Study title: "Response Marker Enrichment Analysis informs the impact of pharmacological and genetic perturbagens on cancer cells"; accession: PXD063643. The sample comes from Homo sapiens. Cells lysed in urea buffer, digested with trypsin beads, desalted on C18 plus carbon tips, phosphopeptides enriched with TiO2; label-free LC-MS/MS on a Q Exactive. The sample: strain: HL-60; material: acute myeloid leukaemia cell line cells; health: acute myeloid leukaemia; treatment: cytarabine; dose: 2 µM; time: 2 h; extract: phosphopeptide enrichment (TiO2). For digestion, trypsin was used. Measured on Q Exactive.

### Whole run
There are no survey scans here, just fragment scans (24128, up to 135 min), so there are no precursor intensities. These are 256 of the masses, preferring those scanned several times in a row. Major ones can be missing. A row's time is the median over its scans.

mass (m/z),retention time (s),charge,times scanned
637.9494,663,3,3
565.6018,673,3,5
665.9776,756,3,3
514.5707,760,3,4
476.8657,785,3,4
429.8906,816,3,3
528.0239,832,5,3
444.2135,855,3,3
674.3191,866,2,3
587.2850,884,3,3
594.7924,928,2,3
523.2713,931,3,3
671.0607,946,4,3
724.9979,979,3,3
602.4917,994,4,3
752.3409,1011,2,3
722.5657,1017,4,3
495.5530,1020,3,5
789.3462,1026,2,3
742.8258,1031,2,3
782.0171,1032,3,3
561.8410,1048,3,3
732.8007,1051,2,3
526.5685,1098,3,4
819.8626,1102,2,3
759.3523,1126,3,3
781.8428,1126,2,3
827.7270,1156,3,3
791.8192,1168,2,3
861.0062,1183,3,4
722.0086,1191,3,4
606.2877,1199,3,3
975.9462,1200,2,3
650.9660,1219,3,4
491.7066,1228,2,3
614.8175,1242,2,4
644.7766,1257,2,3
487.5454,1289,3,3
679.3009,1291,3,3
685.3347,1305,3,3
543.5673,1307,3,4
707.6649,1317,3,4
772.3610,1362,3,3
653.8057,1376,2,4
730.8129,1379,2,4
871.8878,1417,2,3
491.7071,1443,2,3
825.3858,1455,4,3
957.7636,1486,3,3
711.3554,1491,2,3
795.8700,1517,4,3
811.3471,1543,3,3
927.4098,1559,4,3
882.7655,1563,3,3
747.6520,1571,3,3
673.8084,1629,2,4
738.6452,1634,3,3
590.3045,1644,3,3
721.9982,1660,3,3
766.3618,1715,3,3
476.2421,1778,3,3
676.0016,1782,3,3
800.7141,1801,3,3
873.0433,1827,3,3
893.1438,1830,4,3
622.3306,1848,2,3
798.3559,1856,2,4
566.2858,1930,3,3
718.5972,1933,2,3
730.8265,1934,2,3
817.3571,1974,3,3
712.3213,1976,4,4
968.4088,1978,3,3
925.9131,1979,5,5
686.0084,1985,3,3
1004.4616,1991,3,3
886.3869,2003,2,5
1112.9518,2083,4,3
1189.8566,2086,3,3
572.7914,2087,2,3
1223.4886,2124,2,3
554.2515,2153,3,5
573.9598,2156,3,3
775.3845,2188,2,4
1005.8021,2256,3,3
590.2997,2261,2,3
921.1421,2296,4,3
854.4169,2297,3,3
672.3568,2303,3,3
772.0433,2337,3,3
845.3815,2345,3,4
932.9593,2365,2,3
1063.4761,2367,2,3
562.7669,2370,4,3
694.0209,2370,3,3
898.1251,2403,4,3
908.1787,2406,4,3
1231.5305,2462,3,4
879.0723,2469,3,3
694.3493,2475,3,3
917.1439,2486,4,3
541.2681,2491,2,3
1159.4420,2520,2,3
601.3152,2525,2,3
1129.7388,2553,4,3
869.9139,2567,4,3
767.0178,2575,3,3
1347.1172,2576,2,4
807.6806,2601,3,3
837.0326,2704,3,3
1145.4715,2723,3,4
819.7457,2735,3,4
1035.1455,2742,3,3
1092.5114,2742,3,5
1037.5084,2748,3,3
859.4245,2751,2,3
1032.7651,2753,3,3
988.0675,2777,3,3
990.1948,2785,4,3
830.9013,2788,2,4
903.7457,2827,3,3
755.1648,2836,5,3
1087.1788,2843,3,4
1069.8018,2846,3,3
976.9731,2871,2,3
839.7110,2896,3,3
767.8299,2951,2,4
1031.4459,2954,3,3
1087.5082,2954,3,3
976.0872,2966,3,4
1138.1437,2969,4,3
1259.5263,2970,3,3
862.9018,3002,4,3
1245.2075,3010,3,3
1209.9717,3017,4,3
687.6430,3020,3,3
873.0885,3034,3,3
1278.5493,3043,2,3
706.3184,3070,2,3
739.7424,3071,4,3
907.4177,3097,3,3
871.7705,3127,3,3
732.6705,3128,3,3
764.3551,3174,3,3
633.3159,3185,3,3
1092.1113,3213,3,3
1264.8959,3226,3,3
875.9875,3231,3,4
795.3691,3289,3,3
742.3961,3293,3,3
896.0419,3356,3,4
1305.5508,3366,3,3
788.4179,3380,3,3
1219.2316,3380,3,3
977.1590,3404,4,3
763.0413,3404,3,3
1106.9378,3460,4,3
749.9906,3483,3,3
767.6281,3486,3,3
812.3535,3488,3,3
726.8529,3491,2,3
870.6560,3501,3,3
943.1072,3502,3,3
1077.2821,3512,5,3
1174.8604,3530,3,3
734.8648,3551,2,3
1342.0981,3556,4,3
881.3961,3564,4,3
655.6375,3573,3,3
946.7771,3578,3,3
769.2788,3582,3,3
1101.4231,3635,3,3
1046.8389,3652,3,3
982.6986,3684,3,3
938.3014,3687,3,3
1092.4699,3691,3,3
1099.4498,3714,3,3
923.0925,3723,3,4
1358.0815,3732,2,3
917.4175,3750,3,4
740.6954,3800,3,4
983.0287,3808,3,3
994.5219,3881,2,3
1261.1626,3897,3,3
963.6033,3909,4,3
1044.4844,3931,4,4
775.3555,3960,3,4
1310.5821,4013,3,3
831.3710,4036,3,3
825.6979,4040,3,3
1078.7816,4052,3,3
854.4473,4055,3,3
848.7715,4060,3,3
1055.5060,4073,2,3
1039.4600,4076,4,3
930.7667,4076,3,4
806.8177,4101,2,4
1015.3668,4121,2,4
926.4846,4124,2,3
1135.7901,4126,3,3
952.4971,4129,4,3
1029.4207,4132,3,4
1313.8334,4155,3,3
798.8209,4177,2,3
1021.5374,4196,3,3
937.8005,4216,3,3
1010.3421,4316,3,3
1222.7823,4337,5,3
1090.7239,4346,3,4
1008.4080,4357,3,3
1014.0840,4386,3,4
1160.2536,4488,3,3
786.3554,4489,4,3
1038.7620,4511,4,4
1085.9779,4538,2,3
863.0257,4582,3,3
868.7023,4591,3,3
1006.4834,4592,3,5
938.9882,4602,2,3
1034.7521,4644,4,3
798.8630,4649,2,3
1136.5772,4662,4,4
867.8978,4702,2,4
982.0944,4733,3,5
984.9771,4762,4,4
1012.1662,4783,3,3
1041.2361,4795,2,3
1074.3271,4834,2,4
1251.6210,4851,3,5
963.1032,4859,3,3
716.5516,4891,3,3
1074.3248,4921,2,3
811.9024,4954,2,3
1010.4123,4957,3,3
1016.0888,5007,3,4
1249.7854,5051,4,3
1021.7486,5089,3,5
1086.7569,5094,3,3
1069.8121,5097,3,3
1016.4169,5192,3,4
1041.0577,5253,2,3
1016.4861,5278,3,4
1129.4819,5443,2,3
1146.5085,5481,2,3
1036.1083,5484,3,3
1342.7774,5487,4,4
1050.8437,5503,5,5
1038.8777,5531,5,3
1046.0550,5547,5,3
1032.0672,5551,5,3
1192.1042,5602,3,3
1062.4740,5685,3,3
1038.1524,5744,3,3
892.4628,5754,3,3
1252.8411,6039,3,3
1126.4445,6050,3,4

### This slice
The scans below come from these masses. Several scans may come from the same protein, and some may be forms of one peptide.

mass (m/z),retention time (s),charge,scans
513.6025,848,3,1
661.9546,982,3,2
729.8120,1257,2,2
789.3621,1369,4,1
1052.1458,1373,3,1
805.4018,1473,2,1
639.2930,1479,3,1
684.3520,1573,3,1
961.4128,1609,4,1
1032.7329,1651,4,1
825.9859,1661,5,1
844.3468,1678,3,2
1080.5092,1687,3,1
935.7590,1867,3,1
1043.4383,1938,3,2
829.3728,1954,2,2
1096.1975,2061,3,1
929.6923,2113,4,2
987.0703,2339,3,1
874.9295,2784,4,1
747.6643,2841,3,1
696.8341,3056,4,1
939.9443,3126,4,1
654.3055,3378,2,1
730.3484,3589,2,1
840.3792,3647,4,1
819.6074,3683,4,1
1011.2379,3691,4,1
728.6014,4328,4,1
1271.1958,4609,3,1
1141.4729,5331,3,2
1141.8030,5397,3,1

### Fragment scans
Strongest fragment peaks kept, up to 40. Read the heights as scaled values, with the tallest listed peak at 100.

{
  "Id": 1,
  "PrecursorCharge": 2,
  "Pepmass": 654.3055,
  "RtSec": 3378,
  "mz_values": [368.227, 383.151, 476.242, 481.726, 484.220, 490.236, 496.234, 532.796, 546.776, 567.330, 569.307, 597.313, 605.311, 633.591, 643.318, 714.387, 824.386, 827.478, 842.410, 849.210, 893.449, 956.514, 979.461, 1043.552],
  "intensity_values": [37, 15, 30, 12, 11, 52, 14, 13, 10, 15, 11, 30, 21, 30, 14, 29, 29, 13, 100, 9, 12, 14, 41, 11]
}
First choice: S[+79.9663]PSELFAQHIV [0.99]
From: Thyroid hormone receptor-associated protein 3 (THRAP3, Q9Y2W1)
Assignments:
368.227,y3
383.151,b4-H3PO4
490.236,b9-H3PO4^2
496.234,b5-H3PO4
546.776,b10-H3PO4^2
567.330,y5
605.311,precursor-H3PO4^2
643.318,b6-H3PO4
714.387,y6
827.478,y7
842.410,b8-H3PO4
956.514,y8
979.461,b9-H3PO4
1043.552,y9

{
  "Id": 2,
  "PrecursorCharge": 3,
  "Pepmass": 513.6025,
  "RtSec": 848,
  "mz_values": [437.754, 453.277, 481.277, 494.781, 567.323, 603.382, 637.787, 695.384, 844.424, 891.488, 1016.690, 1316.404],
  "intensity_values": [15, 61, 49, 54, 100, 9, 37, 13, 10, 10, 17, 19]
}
First choice: GRRT[+79.9663]PPVQPPPTR [0.90]
From: Centrosomal protein CCDC61 (CCDC61, Q9Y6R9)
Assignments:
437.754,b8-H3PO4^2
494.781,y9^2
567.323,y5
695.384,y6
844.424,b7

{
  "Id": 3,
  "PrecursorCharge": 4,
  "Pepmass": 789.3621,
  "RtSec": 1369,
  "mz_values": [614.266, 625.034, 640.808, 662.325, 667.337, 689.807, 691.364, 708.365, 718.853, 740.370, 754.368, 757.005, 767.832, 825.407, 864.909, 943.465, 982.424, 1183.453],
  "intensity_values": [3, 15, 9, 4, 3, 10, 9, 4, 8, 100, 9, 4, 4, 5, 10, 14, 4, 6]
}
First choice: S[+79.9663]PVGKSPPSTGSTYGSSQKEESAASGGAAYTK [0.20]; else SPVGKS[+79.9663]PPSTGSTYGSSQKEESAASGGAAYTK [0.20]
Positional isomers that this scan does not fully resolve.
From: Thyroid hormone receptor-associated protein 3 (THRAP3, Q9Y2W1), if the peptide is right
Assignments, assuming the first:
667.337,y7
740.370,y15-H2O^2
754.368,y8
825.407,y9
864.909,y18^2

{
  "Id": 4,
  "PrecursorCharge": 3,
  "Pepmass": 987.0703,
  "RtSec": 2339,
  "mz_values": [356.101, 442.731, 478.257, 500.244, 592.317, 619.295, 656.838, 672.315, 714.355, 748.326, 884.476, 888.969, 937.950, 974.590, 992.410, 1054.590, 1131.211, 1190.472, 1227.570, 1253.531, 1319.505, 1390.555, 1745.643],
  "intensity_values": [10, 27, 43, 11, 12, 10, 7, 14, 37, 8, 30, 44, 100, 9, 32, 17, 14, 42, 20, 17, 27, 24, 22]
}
First choice: no confident match

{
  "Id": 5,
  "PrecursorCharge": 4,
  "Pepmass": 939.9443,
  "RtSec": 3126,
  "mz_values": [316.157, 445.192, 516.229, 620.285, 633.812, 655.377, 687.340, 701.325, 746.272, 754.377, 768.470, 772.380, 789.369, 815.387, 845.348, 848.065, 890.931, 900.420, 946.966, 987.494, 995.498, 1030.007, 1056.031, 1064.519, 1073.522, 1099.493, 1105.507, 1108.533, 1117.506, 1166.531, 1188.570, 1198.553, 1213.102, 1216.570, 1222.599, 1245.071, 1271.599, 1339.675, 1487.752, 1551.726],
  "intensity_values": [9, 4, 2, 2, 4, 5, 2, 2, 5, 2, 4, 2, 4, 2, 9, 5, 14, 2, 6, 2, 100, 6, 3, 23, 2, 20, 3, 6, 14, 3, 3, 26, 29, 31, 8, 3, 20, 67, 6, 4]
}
First choice: SDLEADDVKGSVPLSSS[+79.9663]PPATHFPDETEITNPVPK [0.85]
From: DNA topoisomerase 2-alpha (TOP2A, P11388)
Assignments:
445.192,b4
516.229,b5
655.377,y6
746.272,b7
768.470,y7
815.387,y22^3
845.348,b8
946.966,y17^2
995.498,y18^2
1030.007,y19-H3PO4^2
1073.522,y20-H3PO4^2
1099.493,b11-H2O
1117.506,b11
1188.570,a12
1198.553,b12-H2O
1216.570,b12
1339.675,y12

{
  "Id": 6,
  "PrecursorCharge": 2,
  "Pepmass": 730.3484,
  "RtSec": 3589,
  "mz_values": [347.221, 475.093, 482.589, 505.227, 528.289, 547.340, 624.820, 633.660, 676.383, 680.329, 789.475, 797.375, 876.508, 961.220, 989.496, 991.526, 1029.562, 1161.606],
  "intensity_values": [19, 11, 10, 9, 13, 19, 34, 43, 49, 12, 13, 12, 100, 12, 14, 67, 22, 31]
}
First choice: LSS[+79.9663]TDSLESLLSK [0.60]; else LS[+79.9663]STDSLESLLSK [0.30]
Positional isomers that this scan does not fully resolve.
From: Isoform 2 of HBS1-like protein (HBS1L, Q9Y450-2)
Assignments, assuming the first:
547.340,y5
624.820,y12-H3PO4^2
676.383,y6
789.475,y7
876.508,y8
991.526,y9
1161.606,y11-H3PO4

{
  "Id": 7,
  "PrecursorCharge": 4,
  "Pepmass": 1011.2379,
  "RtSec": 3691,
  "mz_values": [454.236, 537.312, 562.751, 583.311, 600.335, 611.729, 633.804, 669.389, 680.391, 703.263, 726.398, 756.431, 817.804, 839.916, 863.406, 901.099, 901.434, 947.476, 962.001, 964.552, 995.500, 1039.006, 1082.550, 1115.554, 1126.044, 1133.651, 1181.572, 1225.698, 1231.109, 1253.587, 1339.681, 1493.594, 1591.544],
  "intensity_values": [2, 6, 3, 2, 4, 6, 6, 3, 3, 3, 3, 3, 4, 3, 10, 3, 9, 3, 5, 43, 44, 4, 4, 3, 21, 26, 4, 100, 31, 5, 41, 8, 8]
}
First choice: SVVS[+79.9663]DLEADDVKGSVPLSSSPPATHFPDETEITNPVPK [0.25]; else S[+79.9663]VVSDLEADDVKGSVPLSSSPPATHFPDETEITNPVPK [0.20]; else SVVSDLEADDVKGS[+79.9663]VPLSSSPPATHFPDETEITNPVPK [0.15]
Positional isomers that this scan does not fully resolve.
From: DNA topoisomerase 2-alpha (TOP2A, P11388), if the peptide is right
Assignments, assuming the first:
537.312,y5-NH3
583.311,b6-H3PO4
995.500,y18^2
1039.006,y19^2
1082.550,y20^2
1126.044,y21^2
1231.109,y23^2
1339.681,y12

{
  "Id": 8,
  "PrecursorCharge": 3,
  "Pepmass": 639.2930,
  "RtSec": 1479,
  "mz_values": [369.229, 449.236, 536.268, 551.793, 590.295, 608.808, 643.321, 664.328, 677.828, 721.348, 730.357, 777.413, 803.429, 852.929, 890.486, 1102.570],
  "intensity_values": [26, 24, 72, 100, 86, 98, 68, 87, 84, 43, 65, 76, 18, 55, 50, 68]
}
First choice: SGTLSSS[+79.9663]NPDLLQSHHR [0.55]; else SGTLS[+79.9663]SSNPDLLQSHHR [0.30]; else SGTLSS[+79.9663]SNPDLLQSHHR [0.15]
Positional isomers that this scan does not fully resolve.
From: Rap guanine nucleotide exchange factor 2 (RAPGEF2, Q9Y4G8)
Assignments, assuming the first:
449.236,y3
536.268,y4
551.793,y9^2
608.808,y10^2
643.321,y11-H3PO4^2
664.328,y5
730.357,y13-H3PO4^2
777.413,y6
890.486,y7
1102.570,y9

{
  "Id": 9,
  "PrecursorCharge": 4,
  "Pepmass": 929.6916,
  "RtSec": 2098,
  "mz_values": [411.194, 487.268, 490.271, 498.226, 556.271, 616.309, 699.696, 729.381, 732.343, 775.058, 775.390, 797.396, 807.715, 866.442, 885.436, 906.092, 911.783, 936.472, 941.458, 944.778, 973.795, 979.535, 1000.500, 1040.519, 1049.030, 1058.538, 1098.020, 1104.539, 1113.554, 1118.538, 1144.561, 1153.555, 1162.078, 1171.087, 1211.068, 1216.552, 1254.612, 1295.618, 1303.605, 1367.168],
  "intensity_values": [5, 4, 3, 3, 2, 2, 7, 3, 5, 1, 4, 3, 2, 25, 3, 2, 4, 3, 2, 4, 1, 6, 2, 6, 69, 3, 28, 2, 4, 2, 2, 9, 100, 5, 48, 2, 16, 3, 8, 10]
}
First choice: no reliable match

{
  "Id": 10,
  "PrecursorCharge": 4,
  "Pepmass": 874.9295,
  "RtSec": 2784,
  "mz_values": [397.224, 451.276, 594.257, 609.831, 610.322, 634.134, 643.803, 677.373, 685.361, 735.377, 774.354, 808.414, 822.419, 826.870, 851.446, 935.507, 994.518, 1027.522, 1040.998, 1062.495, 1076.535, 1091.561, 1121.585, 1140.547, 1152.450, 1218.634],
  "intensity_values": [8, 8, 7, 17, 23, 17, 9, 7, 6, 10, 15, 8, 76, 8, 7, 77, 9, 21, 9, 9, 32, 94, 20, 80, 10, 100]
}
First choice: RKPS[+79.9663]PEPEGEVGPPKIN[+0.9840]GEAQPWLSTSTEGLK [0.75]; else RKPS[+79.9663]PEPEGEVGPPKINGEAQPWLSTSTEGLK isolated at M+1 [0.10]
A deamidated peptide is hard to tell from a heavier isotope of the unmodified one.
From: Interferon regulatory factor 2-binding protein 2 (IRF2BP2, Q7Z5L9)
Assignments, assuming the first:
397.224,internal PWL
451.276,b4-H3PO4
594.257,b10^2
609.831,y11^2
677.373,b6-H3PO4
735.377,y7
822.419,y8
935.507,y9
1121.585,y10
1218.634,y11

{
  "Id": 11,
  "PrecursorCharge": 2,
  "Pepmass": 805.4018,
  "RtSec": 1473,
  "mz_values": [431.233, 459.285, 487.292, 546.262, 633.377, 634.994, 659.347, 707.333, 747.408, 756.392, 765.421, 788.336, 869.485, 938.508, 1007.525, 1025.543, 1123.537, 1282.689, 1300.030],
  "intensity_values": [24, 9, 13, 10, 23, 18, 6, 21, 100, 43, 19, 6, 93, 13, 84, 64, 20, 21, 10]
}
First choice: KTSAVSS[+79.9663]PLLDQQR [0.95]
From: Zinc finger CCCH domain-containing protein 13 (ZC3H13, Q5T200)
Assignments:
431.233,y3
487.292,b5
546.262,y4
659.347,y5
869.485,y7
938.508,y8-H3PO4
1025.543,y9-H3PO4
1123.537,y9
1282.689,y12-H3PO4

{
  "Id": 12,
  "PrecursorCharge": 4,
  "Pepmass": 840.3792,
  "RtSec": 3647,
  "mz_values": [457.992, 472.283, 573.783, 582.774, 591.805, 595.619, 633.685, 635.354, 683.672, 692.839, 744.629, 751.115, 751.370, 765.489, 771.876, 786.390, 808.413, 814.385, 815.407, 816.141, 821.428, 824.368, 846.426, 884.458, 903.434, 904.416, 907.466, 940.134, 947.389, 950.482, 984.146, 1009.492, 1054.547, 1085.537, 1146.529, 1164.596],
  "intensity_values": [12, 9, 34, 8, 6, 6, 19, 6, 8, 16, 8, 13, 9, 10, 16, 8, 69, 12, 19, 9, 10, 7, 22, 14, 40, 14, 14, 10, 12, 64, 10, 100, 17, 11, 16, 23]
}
First choice: S[+79.9663]GSTES[+79.9663]LNPRPQTTISPADLHGMWYPTVR [0.10]; else S[+79.9663]GS[+79.9663]TESLNPRPQTTISPADLHGMWYPTVR [0.10]; else SGS[+79.9663]TES[+79.9663]LNPRPQTTISPADLHGMWYPTVR [0.10]; else S[+79.9663]GST[+79.9663]ESLNPRPQTTISPADLHGMWYPTVR [0.05]
Positional isomers that this scan does not fully resolve.
From: Conserved oligomeric Golgi complex subunit 3 (COG3, Q96JB2), if the peptide is right
Assignments, assuming the first:
472.283,y4
573.783,y9^2
635.354,y5
771.876,y13^2
808.413,y21^3
815.407,y14^2
821.428,y6
846.426,y22^3
1009.492,y8
1085.537,y19^2
1146.529,y9

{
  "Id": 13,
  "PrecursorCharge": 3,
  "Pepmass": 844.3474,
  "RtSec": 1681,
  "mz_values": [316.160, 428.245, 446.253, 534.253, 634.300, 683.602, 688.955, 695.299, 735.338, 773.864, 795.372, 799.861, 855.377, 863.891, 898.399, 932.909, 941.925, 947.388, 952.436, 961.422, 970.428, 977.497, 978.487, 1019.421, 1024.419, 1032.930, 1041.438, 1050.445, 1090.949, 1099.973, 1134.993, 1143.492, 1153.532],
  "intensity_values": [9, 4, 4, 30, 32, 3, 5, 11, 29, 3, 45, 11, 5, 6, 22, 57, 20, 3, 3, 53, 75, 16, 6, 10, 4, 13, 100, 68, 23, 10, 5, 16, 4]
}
First choice: FSVC[+57.0215]GSS[+79.9663]QESDSLPNSAHDRDR [0.98]
From: Fidgetin-like protein 1 (FIGNL1, Q6PIW4)
Assignments:
316.160,b3-H2O
446.253,y3
534.253,y9^2
634.300,y11^2
735.338,y13^2
799.861,y14^2
855.377,y15-NH3^2
863.891,y15^2
898.399,y16-H3PO4^2
941.925,y17-H3PO4^2
947.388,y16^2
952.436,y8-H2O
1019.421,y18^2
1050.445,y19-H3PO4^2
1099.973,y20-H3PO4^2
1143.492,y21-H3PO4^2

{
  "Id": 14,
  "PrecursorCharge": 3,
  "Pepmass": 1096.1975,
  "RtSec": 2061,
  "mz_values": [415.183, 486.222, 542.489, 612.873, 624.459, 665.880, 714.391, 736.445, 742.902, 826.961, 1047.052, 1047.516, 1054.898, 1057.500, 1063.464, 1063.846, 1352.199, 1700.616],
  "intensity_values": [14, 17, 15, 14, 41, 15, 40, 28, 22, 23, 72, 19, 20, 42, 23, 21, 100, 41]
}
First choice: DLADAPAEELQEKGS[+79.9663]PAGPPPSQGQPAARPPK [0.60]
From: Protein cramped-like (CRAMP1, Q96RY5), if the peptide is right
Assignments:
415.183,b4
486.222,b5
714.391,y14^2
736.445,y7
742.902,y15^2
1352.199,y27-H3PO4^2

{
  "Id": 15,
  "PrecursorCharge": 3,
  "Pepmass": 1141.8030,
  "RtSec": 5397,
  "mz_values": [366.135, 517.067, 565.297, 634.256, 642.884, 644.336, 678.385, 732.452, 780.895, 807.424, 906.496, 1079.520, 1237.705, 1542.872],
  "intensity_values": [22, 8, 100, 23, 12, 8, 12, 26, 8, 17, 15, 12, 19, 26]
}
First choice: DYNDLFDGDDM[+15.9949]S[+79.9663]NAGDFLNDNAVEIPSFSK isolated at M+2 [0.30]; else DY[+79.9663]NDLFDGDDM[+15.9949]SNAGDFLNDNAVEIPSFSK isolated at M+2 [0.25]
Positional isomers that this scan does not fully resolve.
From: WD repeat and HMG-box DNA-binding protein 1 (WDHD1, O75717), if the peptide is right
Assignments, assuming the first:
565.297,y5
678.385,y6
807.424,y7
906.496,y8

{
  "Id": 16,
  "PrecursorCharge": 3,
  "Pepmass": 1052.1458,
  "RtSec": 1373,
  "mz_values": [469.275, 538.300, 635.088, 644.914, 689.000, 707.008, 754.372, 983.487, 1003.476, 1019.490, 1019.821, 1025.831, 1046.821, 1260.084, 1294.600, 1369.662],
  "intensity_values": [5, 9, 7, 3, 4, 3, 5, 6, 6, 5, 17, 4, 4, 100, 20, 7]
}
First choice: SPVGKS[+79.9663]PPSTGSTYGSSQKEESAASGGAAYTK [0.45]; else S[+79.9663]PVGKSPPSTGSTYGSSQKEESAASGGAAYTK [0.10]
Positional isomers that this scan does not fully resolve.
From: Thyroid hormone receptor-associated protein 3 (THRAP3, Q9Y2W1), if the peptide is right
Assignments, assuming the first:
469.275,b5
538.300,b6-H3PO4
754.372,y8
983.487,y11
1019.490,precursor-H3PO4^3
1260.084,y26^2
1294.600,y27-H3PO4^2
1369.662,y14

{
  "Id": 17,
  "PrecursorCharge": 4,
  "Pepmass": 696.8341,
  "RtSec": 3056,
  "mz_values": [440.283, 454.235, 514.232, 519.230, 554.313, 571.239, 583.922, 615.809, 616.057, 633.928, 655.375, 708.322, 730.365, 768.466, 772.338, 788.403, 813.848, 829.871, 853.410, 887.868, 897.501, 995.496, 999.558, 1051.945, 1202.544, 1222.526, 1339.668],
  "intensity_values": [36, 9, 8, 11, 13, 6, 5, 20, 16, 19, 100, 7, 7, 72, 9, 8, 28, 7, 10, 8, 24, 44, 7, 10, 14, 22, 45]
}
First choice: GSVPLSSS[+79.9663]PPATHFPDETEITNPVPK [0.30]; else GSVPLS[+79.9663]SSPPATHFPDETEITNPVPK [0.10]; else GS[+79.9663]VPLSSSPPATHFPDETEITNPVPK [0.10]; else GSVPLSS[+79.9663]SPPATHFPDETEITNPVPK [0.05]
Positional isomers that this scan does not fully resolve.
From: DNA topoisomerase 2-alpha (TOP2A, P11388), if the peptide is right
Assignments, assuming the first:
440.283,y4
655.375,y6
768.466,y7
897.501,y8
995.496,y18^2
1339.668,y12

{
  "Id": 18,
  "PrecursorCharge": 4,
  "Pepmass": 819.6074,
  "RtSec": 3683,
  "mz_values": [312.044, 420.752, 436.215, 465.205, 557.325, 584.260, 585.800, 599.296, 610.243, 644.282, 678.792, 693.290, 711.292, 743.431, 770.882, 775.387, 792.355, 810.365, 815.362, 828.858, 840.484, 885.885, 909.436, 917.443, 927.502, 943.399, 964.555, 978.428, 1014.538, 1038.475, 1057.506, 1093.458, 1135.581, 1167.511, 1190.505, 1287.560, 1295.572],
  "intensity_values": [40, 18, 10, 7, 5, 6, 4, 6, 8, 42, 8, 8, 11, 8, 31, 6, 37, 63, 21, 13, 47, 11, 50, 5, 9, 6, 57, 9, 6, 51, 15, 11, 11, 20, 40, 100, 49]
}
First choice: DIDHETVVEEQIIGENS[+79.9663]PPDYSEYMTGK [0.99]
From: Transcriptional repressor protein YY1 (YY1, P25490)
Assignments:
436.215,y4
584.260,b10^2
599.296,y5
610.243,b5
644.282,y11^2
678.792,y12-H3PO4^2
693.290,b6-H2O
711.292,b6
792.355,b7-H2O
810.365,b7
815.362,y7
828.858,y15-H3PO4^2
909.436,b8
978.428,y8
1038.475,b9
1093.458,y9
1167.511,b10
1190.505,y10
1287.560,y11
1295.572,b11

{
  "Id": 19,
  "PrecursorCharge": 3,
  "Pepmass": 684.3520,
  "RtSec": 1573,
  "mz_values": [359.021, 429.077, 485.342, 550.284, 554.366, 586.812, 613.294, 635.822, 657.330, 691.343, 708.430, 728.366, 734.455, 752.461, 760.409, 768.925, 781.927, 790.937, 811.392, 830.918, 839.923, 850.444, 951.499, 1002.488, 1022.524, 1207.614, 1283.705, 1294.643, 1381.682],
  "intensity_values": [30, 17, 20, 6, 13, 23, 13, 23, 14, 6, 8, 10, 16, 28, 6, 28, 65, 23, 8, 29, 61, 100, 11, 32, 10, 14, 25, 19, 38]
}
First choice: AVTTPTVSSGQATPTS[+79.9663]PIKK [0.85]
From: Protein phosphatase 1 regulatory subunit 12A (PPP1R12A, O14974)
Assignments:
485.342,y4
554.366,y5-H3PO4
691.343,y13^2
752.461,y7-H3PO4
790.937,y16-H3PO4^2
830.918,y16-H2O^2
839.923,y16^2
850.444,y7
951.499,y8
1022.524,y9
1207.614,y11
1283.705,y13-H3PO4
1294.643,y12
1381.682,y13

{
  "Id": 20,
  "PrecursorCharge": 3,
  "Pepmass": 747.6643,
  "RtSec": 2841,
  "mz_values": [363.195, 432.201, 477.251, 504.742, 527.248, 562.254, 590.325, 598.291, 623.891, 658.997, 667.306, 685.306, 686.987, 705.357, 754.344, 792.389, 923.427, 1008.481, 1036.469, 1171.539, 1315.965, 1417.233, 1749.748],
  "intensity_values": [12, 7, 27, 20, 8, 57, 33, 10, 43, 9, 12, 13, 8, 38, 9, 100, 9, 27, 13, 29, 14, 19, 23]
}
First choice: LSPPSSSAASSYS[+79.9663]FSDLNSTR [0.85]
From: Emerin (EMD, P50402)
Assignments:
363.195,y3
477.251,y4
504.742,y9-H3PO4^2
527.248,internal PPSSSA
590.325,y5
705.357,y6
792.389,y7
923.427,y18-H3PO4^2
1008.481,y9-H3PO4
1171.539,y10-H3PO4

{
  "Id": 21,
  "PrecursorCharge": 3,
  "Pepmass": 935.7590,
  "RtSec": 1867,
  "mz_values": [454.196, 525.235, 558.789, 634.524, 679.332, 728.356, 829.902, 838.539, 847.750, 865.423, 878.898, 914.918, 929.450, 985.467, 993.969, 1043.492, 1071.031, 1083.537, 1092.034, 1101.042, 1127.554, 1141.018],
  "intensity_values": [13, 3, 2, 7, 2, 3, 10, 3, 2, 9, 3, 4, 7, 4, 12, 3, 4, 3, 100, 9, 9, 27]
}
First choice: [-17.0265]-QVAGDAPVEQATAETAS[+79.9663]PVHREEHGR [0.65]; else [-17.0265]-QVAGDAPVEQATAET[+79.9663]ASPVHREEHGR [0.15]; else [-17.0265]-QVAGDAPVEQAT[+79.9663]AETASPVHREEHGR [0.10]
Positional isomers that this scan does not fully resolve.
From: Ras-responsive element-binding protein 1 (RREB1, Q92766)
Assignments, assuming the first:
454.196,b5
525.235,b6
558.789,y9^2
829.902,y15-H3PO4^2
865.423,y16-H3PO4^2
878.898,y15^2
929.450,y17-H3PO4^2
993.969,y18-H3PO4^2
1092.034,y20-H3PO4^2
1127.554,y21-H3PO4^2
1141.018,y20^2

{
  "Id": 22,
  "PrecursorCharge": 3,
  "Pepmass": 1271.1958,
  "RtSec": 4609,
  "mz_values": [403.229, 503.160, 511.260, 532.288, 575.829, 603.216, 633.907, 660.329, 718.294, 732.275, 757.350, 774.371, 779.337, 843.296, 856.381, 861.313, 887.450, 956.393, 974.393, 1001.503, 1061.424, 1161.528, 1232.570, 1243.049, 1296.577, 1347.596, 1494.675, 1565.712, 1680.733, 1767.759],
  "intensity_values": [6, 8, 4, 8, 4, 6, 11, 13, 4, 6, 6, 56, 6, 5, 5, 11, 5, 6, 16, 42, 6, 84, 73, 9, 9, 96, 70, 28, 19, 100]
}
First choice: TQEDEEEISTS[+79.9663]PGVSEFVSDAFDAC[+57.0215]NLNQEDLR [0.70]; else TQEDEEEISTSPGVS[+79.9663]EFVSDAFDAC[+57.0215]NLNQEDLR [0.15]; else TQEDEEEIST[+79.9663]SPGVSEFVSDAFDAC[+57.0215]NLNQEDLR [0.10]
Positional isomers that this scan does not fully resolve.
From: Synapse-associated protein 1 (SYAP1, Q96A49)
Assignments, assuming the first:
403.229,y3
503.160,internal EDEE
603.216,b5
660.329,y5
732.275,b6
757.350,y6-NH3
774.371,y6
843.296,b7-H2O
861.313,b7
887.450,y7
956.393,b8-H2O
974.393,b8
1001.503,y8
1061.424,b9
1161.528,y9
1232.570,y10
1347.596,y11
1494.675,y12
1565.712,y13
1680.733,y14
1767.759,y15

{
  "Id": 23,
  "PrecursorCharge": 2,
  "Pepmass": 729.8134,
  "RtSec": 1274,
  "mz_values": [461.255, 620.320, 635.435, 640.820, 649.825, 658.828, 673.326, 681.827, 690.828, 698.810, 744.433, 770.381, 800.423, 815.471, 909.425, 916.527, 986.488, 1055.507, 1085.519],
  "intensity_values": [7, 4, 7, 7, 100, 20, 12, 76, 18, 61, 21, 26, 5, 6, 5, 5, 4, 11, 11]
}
First choice: IYASSS[+79.9663]PPDTGQR [0.55]; else IYASS[+79.9663]SPPDTGQR [0.20]; else IYAS[+79.9663]SSPPDTGQR [0.15]
Positional isomers that this scan does not fully resolve.
From: 5'-AMP-activated protein kinase subunit gamma-2 (PRKAG2, Q9UGJ0)
Assignments, assuming the first:
461.255,y4
673.326,y6
770.381,y7

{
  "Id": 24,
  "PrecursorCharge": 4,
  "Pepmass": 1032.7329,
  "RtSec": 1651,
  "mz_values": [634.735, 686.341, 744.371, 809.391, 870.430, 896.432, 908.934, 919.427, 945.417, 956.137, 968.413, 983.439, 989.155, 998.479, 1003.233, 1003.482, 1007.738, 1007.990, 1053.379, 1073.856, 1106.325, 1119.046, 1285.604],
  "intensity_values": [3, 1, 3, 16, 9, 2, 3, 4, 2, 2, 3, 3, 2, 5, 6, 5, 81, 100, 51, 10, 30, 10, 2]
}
First choice: SPRPQQDPARPQEPTMPPPETPSEGRQPS[+79.9663]PSPSPTER isolated at M+2 [0.35]; else SPRPQQDPARPQEPTMPPPET[+79.9663]PSEGRQPSPSPSPTER isolated at M+2 [0.15]; else SPRPQQDPARPQEPTMPPPETPS[+79.9663]EGRQPSPSPSPTER isolated at M+2 [0.05]
Positional isomers that this scan does not fully resolve.
From: Protein PML (PML, P29590), if the peptide is right
Assignments, assuming the first:
686.341,y6
744.371,b13^2
809.391,b7
870.430,y8
896.432,y17-H3PO4^2
908.934,b16^2
945.417,y17^2
1007.738,precursor-H3PO4^4
1007.990,precursor-H3PO4^4 M+1
1119.046,b20^2

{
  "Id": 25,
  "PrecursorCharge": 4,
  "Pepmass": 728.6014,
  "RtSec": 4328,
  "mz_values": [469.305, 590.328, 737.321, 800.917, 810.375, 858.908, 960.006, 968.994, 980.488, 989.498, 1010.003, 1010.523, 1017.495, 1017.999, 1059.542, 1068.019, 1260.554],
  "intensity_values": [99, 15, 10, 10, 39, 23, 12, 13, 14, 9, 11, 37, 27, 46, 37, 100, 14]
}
First choice: SSFLDQVTGFLGEHGQLDGLSSS[+79.9663]PPKK [0.45]; else SSFLDQVTGFLGEHGQLDGLSS[+79.9663]SPPKK [0.10]; else SSFLDQVTGFLGEHGQLDGLS[+79.9663]SSPPKK [0.05]
Positional isomers that this scan does not fully resolve.
From: UBX domain-containing protein 7 (UBXN7, O94888), if the peptide is right
Assignments, assuming the first:
810.375,y7
858.908,y16^2
980.488,y9
1017.495,y19^2
1017.999,y19^2 M+1
1068.019,y20^2

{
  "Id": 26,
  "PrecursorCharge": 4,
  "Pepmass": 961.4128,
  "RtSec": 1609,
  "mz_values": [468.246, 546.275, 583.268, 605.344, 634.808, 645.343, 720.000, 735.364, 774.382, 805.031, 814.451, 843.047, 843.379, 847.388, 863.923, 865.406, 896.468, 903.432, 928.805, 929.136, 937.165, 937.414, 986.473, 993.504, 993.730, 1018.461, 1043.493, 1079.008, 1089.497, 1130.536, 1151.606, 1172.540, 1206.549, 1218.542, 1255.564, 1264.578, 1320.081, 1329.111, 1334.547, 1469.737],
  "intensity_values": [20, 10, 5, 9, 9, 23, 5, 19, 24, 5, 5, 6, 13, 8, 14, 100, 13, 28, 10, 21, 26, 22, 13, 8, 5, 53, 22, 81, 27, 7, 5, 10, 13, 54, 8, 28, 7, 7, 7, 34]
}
First choice: FRNQVEEDAEDSGEADDEEKPEIHKPGQN[+0.9840]S[+79.9663]FSK [0.55]; else FRNQVEEDAEDS[+79.9663]GEADDEEKPEIHKPGQNSFSK isolated at M+1 [0.15]; else FRNQVEEDAEDSGEADDEEKPEIHKPGQ[+0.9840]NS[+79.9663]FSK [0.15]
From: WD repeat and HMG-box DNA-binding protein 1 (WDHD1, O75717)
Assignments, assuming the first:
546.275,b4
605.344,internal PEIHK
645.343,b5
774.382,b6
847.388,y8-H3PO4
903.432,b7
1018.461,b8
1089.497,b9
1206.549,y22-H3PO4^2
1218.542,b10
1255.564,y22^2

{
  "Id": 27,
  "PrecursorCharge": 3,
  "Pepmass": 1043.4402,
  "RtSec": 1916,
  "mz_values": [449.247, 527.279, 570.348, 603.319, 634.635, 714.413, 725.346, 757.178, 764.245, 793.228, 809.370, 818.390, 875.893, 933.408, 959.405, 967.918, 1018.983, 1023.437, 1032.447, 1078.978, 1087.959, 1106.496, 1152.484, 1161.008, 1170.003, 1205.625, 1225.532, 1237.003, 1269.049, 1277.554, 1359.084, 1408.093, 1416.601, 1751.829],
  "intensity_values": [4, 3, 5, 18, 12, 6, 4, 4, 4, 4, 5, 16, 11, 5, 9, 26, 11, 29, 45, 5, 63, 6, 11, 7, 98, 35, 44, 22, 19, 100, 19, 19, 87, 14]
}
First choice: VVDYSQFQES[+79.9663]DDADEDYGRDSGPPTKK [0.90]
From: Nuclear ubiquitous casein and cyclin-dependent kinase substrate 1 (NUCKS1, Q9H1E3)
Assignments:
603.319,y11^2
714.413,y7
725.346,y13^2
809.370,y15-H2O^2
818.390,y15^2
875.893,y16^2
933.408,y17^2
967.918,y18-H3PO4^2
1032.447,y19-H3PO4^2
1170.003,y21-H3PO4^2
1205.625,y11
1277.554,y23-H3PO4^2
1359.084,y24-H3PO4^2
1408.093,y24^2
1416.601,y25-H3PO4^2

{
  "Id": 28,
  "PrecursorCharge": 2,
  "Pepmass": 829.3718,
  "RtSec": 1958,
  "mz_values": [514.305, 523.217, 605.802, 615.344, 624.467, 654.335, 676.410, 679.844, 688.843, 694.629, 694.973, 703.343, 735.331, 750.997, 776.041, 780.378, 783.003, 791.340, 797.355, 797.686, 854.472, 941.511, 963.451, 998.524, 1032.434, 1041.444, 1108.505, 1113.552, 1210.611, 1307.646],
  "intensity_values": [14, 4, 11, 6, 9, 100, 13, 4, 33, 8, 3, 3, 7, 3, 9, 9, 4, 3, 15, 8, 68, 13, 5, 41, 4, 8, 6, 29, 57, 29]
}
First choice: DFTWS[+79.9663]STLTVHQR [0.40]; else DFT[+79.9663]WSSTLTVHQR [0.10]; else DFTWSS[+79.9663]TLTVHQR [0.05]
Positional isomers that this scan does not fully resolve.
From: Putative zinc finger protein 876 (ZNF876P, Q49A33), if the peptide is right
Assignments, assuming the first:
780.378,precursor-H3PO4^2
854.472,y7
941.511,y8
1108.505,y9

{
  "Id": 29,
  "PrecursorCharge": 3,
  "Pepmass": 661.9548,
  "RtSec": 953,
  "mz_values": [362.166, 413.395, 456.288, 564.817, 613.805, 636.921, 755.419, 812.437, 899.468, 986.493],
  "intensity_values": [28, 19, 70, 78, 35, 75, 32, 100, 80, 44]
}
First choice: SHHAPM[+15.9949]S[+79.9663]PGSSGGGGQPLAR [0.55]; else S[+79.9663]HHAPM[+15.9949]SPGSSGGGGQPLAR [0.25]; else SHHAPM[+15.9949]SPGS[+79.9663]SGGGGQPLAR [0.05]
Positional isomers that this scan does not fully resolve.
From: AT-rich interactive domain-containing protein 1A (ARID1A, O14497)
Assignments, assuming the first:
456.288,y4
755.419,y8
812.437,y9
899.468,y10
986.493,y11

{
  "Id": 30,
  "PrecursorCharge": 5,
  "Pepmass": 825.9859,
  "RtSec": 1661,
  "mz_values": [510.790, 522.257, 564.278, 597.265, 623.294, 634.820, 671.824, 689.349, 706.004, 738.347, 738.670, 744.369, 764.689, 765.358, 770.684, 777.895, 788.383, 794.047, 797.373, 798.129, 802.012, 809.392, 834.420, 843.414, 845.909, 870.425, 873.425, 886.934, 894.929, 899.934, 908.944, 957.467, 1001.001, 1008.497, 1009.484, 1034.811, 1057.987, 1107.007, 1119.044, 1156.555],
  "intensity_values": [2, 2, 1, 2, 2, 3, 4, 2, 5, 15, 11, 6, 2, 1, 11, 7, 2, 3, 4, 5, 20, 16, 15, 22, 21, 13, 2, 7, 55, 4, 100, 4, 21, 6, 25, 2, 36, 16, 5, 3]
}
First choice: SPRPQQDPARPQEPTMPPPETPSEGRQPS[+79.9663]PSPSPTER [0.55]; else SPRPQQDPARPQEPTMPPPETPSEGRQPSPSPS[+79.9663]PTER [0.15]; else SPRPQQDPARPQEPTMPPPETPSEGRQPSPS[+79.9663]PSPTER [0.10]
Positional isomers that this scan does not fully resolve.
From: Protein PML (PML, P29590), if the peptide is right
Assignments, assuming the first:
522.257,internal PPPET
689.349,y13-H3PO4^2
738.347,y13^2
744.369,b13^2
770.684,y21^3
797.373,y15-H3PO4^2
809.392,b7
834.420,b15-H2O^2
843.414,b15^2
845.909,y16-H3PO4^2
870.425,y8
899.934,b16-H2O^2
908.944,b16^2
957.467,b17^2
1009.484,y19-H3PO4^2
1107.007,y20^2
1119.044,b20^2

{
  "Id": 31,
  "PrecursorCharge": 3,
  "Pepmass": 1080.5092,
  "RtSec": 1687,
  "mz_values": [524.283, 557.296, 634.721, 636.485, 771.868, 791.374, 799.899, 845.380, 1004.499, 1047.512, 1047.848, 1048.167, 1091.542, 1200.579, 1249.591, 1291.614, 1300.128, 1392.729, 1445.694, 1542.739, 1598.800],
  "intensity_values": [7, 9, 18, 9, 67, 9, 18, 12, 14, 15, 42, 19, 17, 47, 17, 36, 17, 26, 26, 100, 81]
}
First choice: GGQVSLTVHGTQQVHS[+79.9663]PPEQSPVQANSSSSK isolated at M+1 [0.55]
From: MHC class II regulatory factor RFX1 (RFX1, P22670), if the peptide is right
Assignments:
524.283,b6-H2O
771.868,y15^2
799.899,b16-H3PO4^2
1004.499,y10
1047.512,precursor-H3PO4^3
1047.848,precursor-H3PO4^3 M+1
1091.542,y11
1249.591,y24-H3PO4^2
1300.128,y25-H3PO4^2
1392.729,b14
1445.694,y14
1542.739,y15
1598.800,b16-H3PO4

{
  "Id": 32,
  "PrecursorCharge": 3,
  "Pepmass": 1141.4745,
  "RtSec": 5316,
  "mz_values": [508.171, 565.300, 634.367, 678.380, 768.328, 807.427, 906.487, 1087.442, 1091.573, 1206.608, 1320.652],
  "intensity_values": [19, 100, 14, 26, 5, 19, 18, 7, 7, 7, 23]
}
First choice: DYNDLFDGDDM[+15.9949]S[+79.9663]NAGDFLNDNAVEIPSFSK isolated at M+1 [0.80]; else DYNDLFDGDDM[+15.9949]S[+79.9663]N[+0.9840]AGDFLNDNAVEIPSFSK [0.10]
A deamidated peptide is hard to tell from a heavier isotope of the unmodified one.
From: WD repeat and HMG-box DNA-binding protein 1 (WDHD1, O75717)
Assignments, assuming the first:
508.171,b4
565.300,y5
678.380,y6
768.328,b6
807.427,y7
906.487,y8
1091.573,y10
1206.608,y11
1320.652,y12

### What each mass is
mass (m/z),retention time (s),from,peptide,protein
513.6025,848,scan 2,GRRT[+79.9663]PPVQPPPTR,CCDC61
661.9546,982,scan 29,SHHAPM[+15.9949]S[+79.9663]PGSSGGGGQPLAR (site uncertain),ARID1A
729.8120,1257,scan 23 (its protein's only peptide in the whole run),IYASSS[+79.9663]PPDTGQR (site uncertain),PRKAG2 (rests on one peptide)
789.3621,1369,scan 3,S[+79.9663]PVGKSPPSTGSTYGSSQKEESAASGGAAYTK (only a guess),"THRAP3, if the peptide is right"
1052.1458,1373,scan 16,SPVGKS[+79.9663]PPSTGSTYGSSQKEESAASGGAAYTK (only a guess),"THRAP3, if the peptide is right"
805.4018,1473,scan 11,KTSAVSS[+79.9663]PLLDQQR,ZC3H13
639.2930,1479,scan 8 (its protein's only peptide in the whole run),SGTLSSS[+79.9663]NPDLLQSHHR (site uncertain),RAPGEF2 (rests on one peptide)
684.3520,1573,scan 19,AVTTPTVSSGQATPTS[+79.9663]PIKK,PPP1R12A
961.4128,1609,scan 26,FRNQVEEDAEDSGEADDEEKPEIHKPGQN[+0.9840]S[+79.9663]FSK (modification uncertain),WDHD1
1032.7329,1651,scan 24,SPRPQQDPARPQEPTMPPPETPSEGRQPS[+79.9663]PSPSPTER isolated at M+2 (only a guess),"PML, if the peptide is right"
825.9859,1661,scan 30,SPRPQQDPARPQEPTMPPPETPSEGRQPS[+79.9663]PSPSPTER (uncertain),"PML, if the peptide is right"
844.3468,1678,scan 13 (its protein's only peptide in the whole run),FSVC[+57.0215]GSS[+79.9663]QESDSLPNSAHDRDR,FIGNL1 (rests on one peptide)
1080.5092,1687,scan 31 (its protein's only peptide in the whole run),GGQVSLTVHGTQQVHS[+79.9663]PPEQSPVQANSSSSK isolated at M+1 (uncertain),"RFX1, if the peptide is right (rests on one peptide)"
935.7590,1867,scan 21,[-17.0265]-QVAGDAPVEQATAETAS[+79.9663]PVHREEHGR (site uncertain),RREB1
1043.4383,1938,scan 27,VVDYSQFQES[+79.9663]DDADEDYGRDSGPPTKK,NUCKS1
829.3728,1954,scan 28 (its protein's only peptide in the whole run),DFTWS[+79.9663]STLTVHQR (only a guess),"ZNF876P, if the peptide is right (rests on one peptide)"
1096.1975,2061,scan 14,DLADAPAEELQEKGS[+79.9663]PAGPPPSQGQPAARPPK (uncertain),"CRAMP1, if the peptide is right"
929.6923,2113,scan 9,no label,-
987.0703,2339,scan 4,no label,-
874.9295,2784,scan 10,RKPS[+79.9663]PEPEGEVGPPKIN[+0.9840]GEAQPWLSTSTEGLK (uncertain),IRF2BP2
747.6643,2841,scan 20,LSPPSSSAASSYS[+79.9663]FSDLNSTR,EMD
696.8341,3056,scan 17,GSVPLSSS[+79.9663]PPATHFPDETEITNPVPK (only a guess),"TOP2A, if the peptide is right"
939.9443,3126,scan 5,SDLEADDVKGSVPLSSS[+79.9663]PPATHFPDETEITNPVPK,TOP2A
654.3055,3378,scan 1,S[+79.9663]PSELFAQHIV,THRAP3
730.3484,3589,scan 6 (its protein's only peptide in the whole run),LSS[+79.9663]TDSLESLLSK (site uncertain),HBS1L (rests on one peptide)
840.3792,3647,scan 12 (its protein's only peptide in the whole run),S[+79.9663]GSTES[+79.9663]LNPRPQTTISPADLHGMWYPTVR (only a guess),"COG3, if the peptide is right (rests on one peptide)"
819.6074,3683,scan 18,DIDHETVVEEQIIGENS[+79.9663]PPDYSEYMTGK,YY1
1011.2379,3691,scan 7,SVVS[+79.9663]DLEADDVKGSVPLSSSPPATHFPDETEITNPVPK (only a guess),"TOP2A, if the peptide is right"
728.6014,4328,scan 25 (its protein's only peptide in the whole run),SSFLDQVTGFLGEHGQLDGLSSS[+79.9663]PPKK (only a guess),"UBXN7, if the peptide is right (rests on one peptide)"
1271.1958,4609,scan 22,TQEDEEEISTS[+79.9663]PGVSEFVSDAFDAC[+57.0215]NLNQEDLR (site uncertain),SYAP1
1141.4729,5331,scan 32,DYNDLFDGDDM[+15.9949]S[+79.9663]NAGDFLNDNAVEIPSFSK isolated at M+1 (uncertain),WDHD1
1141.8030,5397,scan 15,DYNDLFDGDDM[+15.9949]S[+79.9663]NAGDFLNDNAVEIPSFSK isolated at M+2 (only a guess),"WDHD1, if the peptide is right"

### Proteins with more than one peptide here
- Scans 26 and 32: 2 peptides of WD repeat and HMG-box DNA-binding protein 1 (WDHD1, O75717). These scans cover residues 322-351 and 857-889 of its 1129 residues. Scan 15 may belong here too.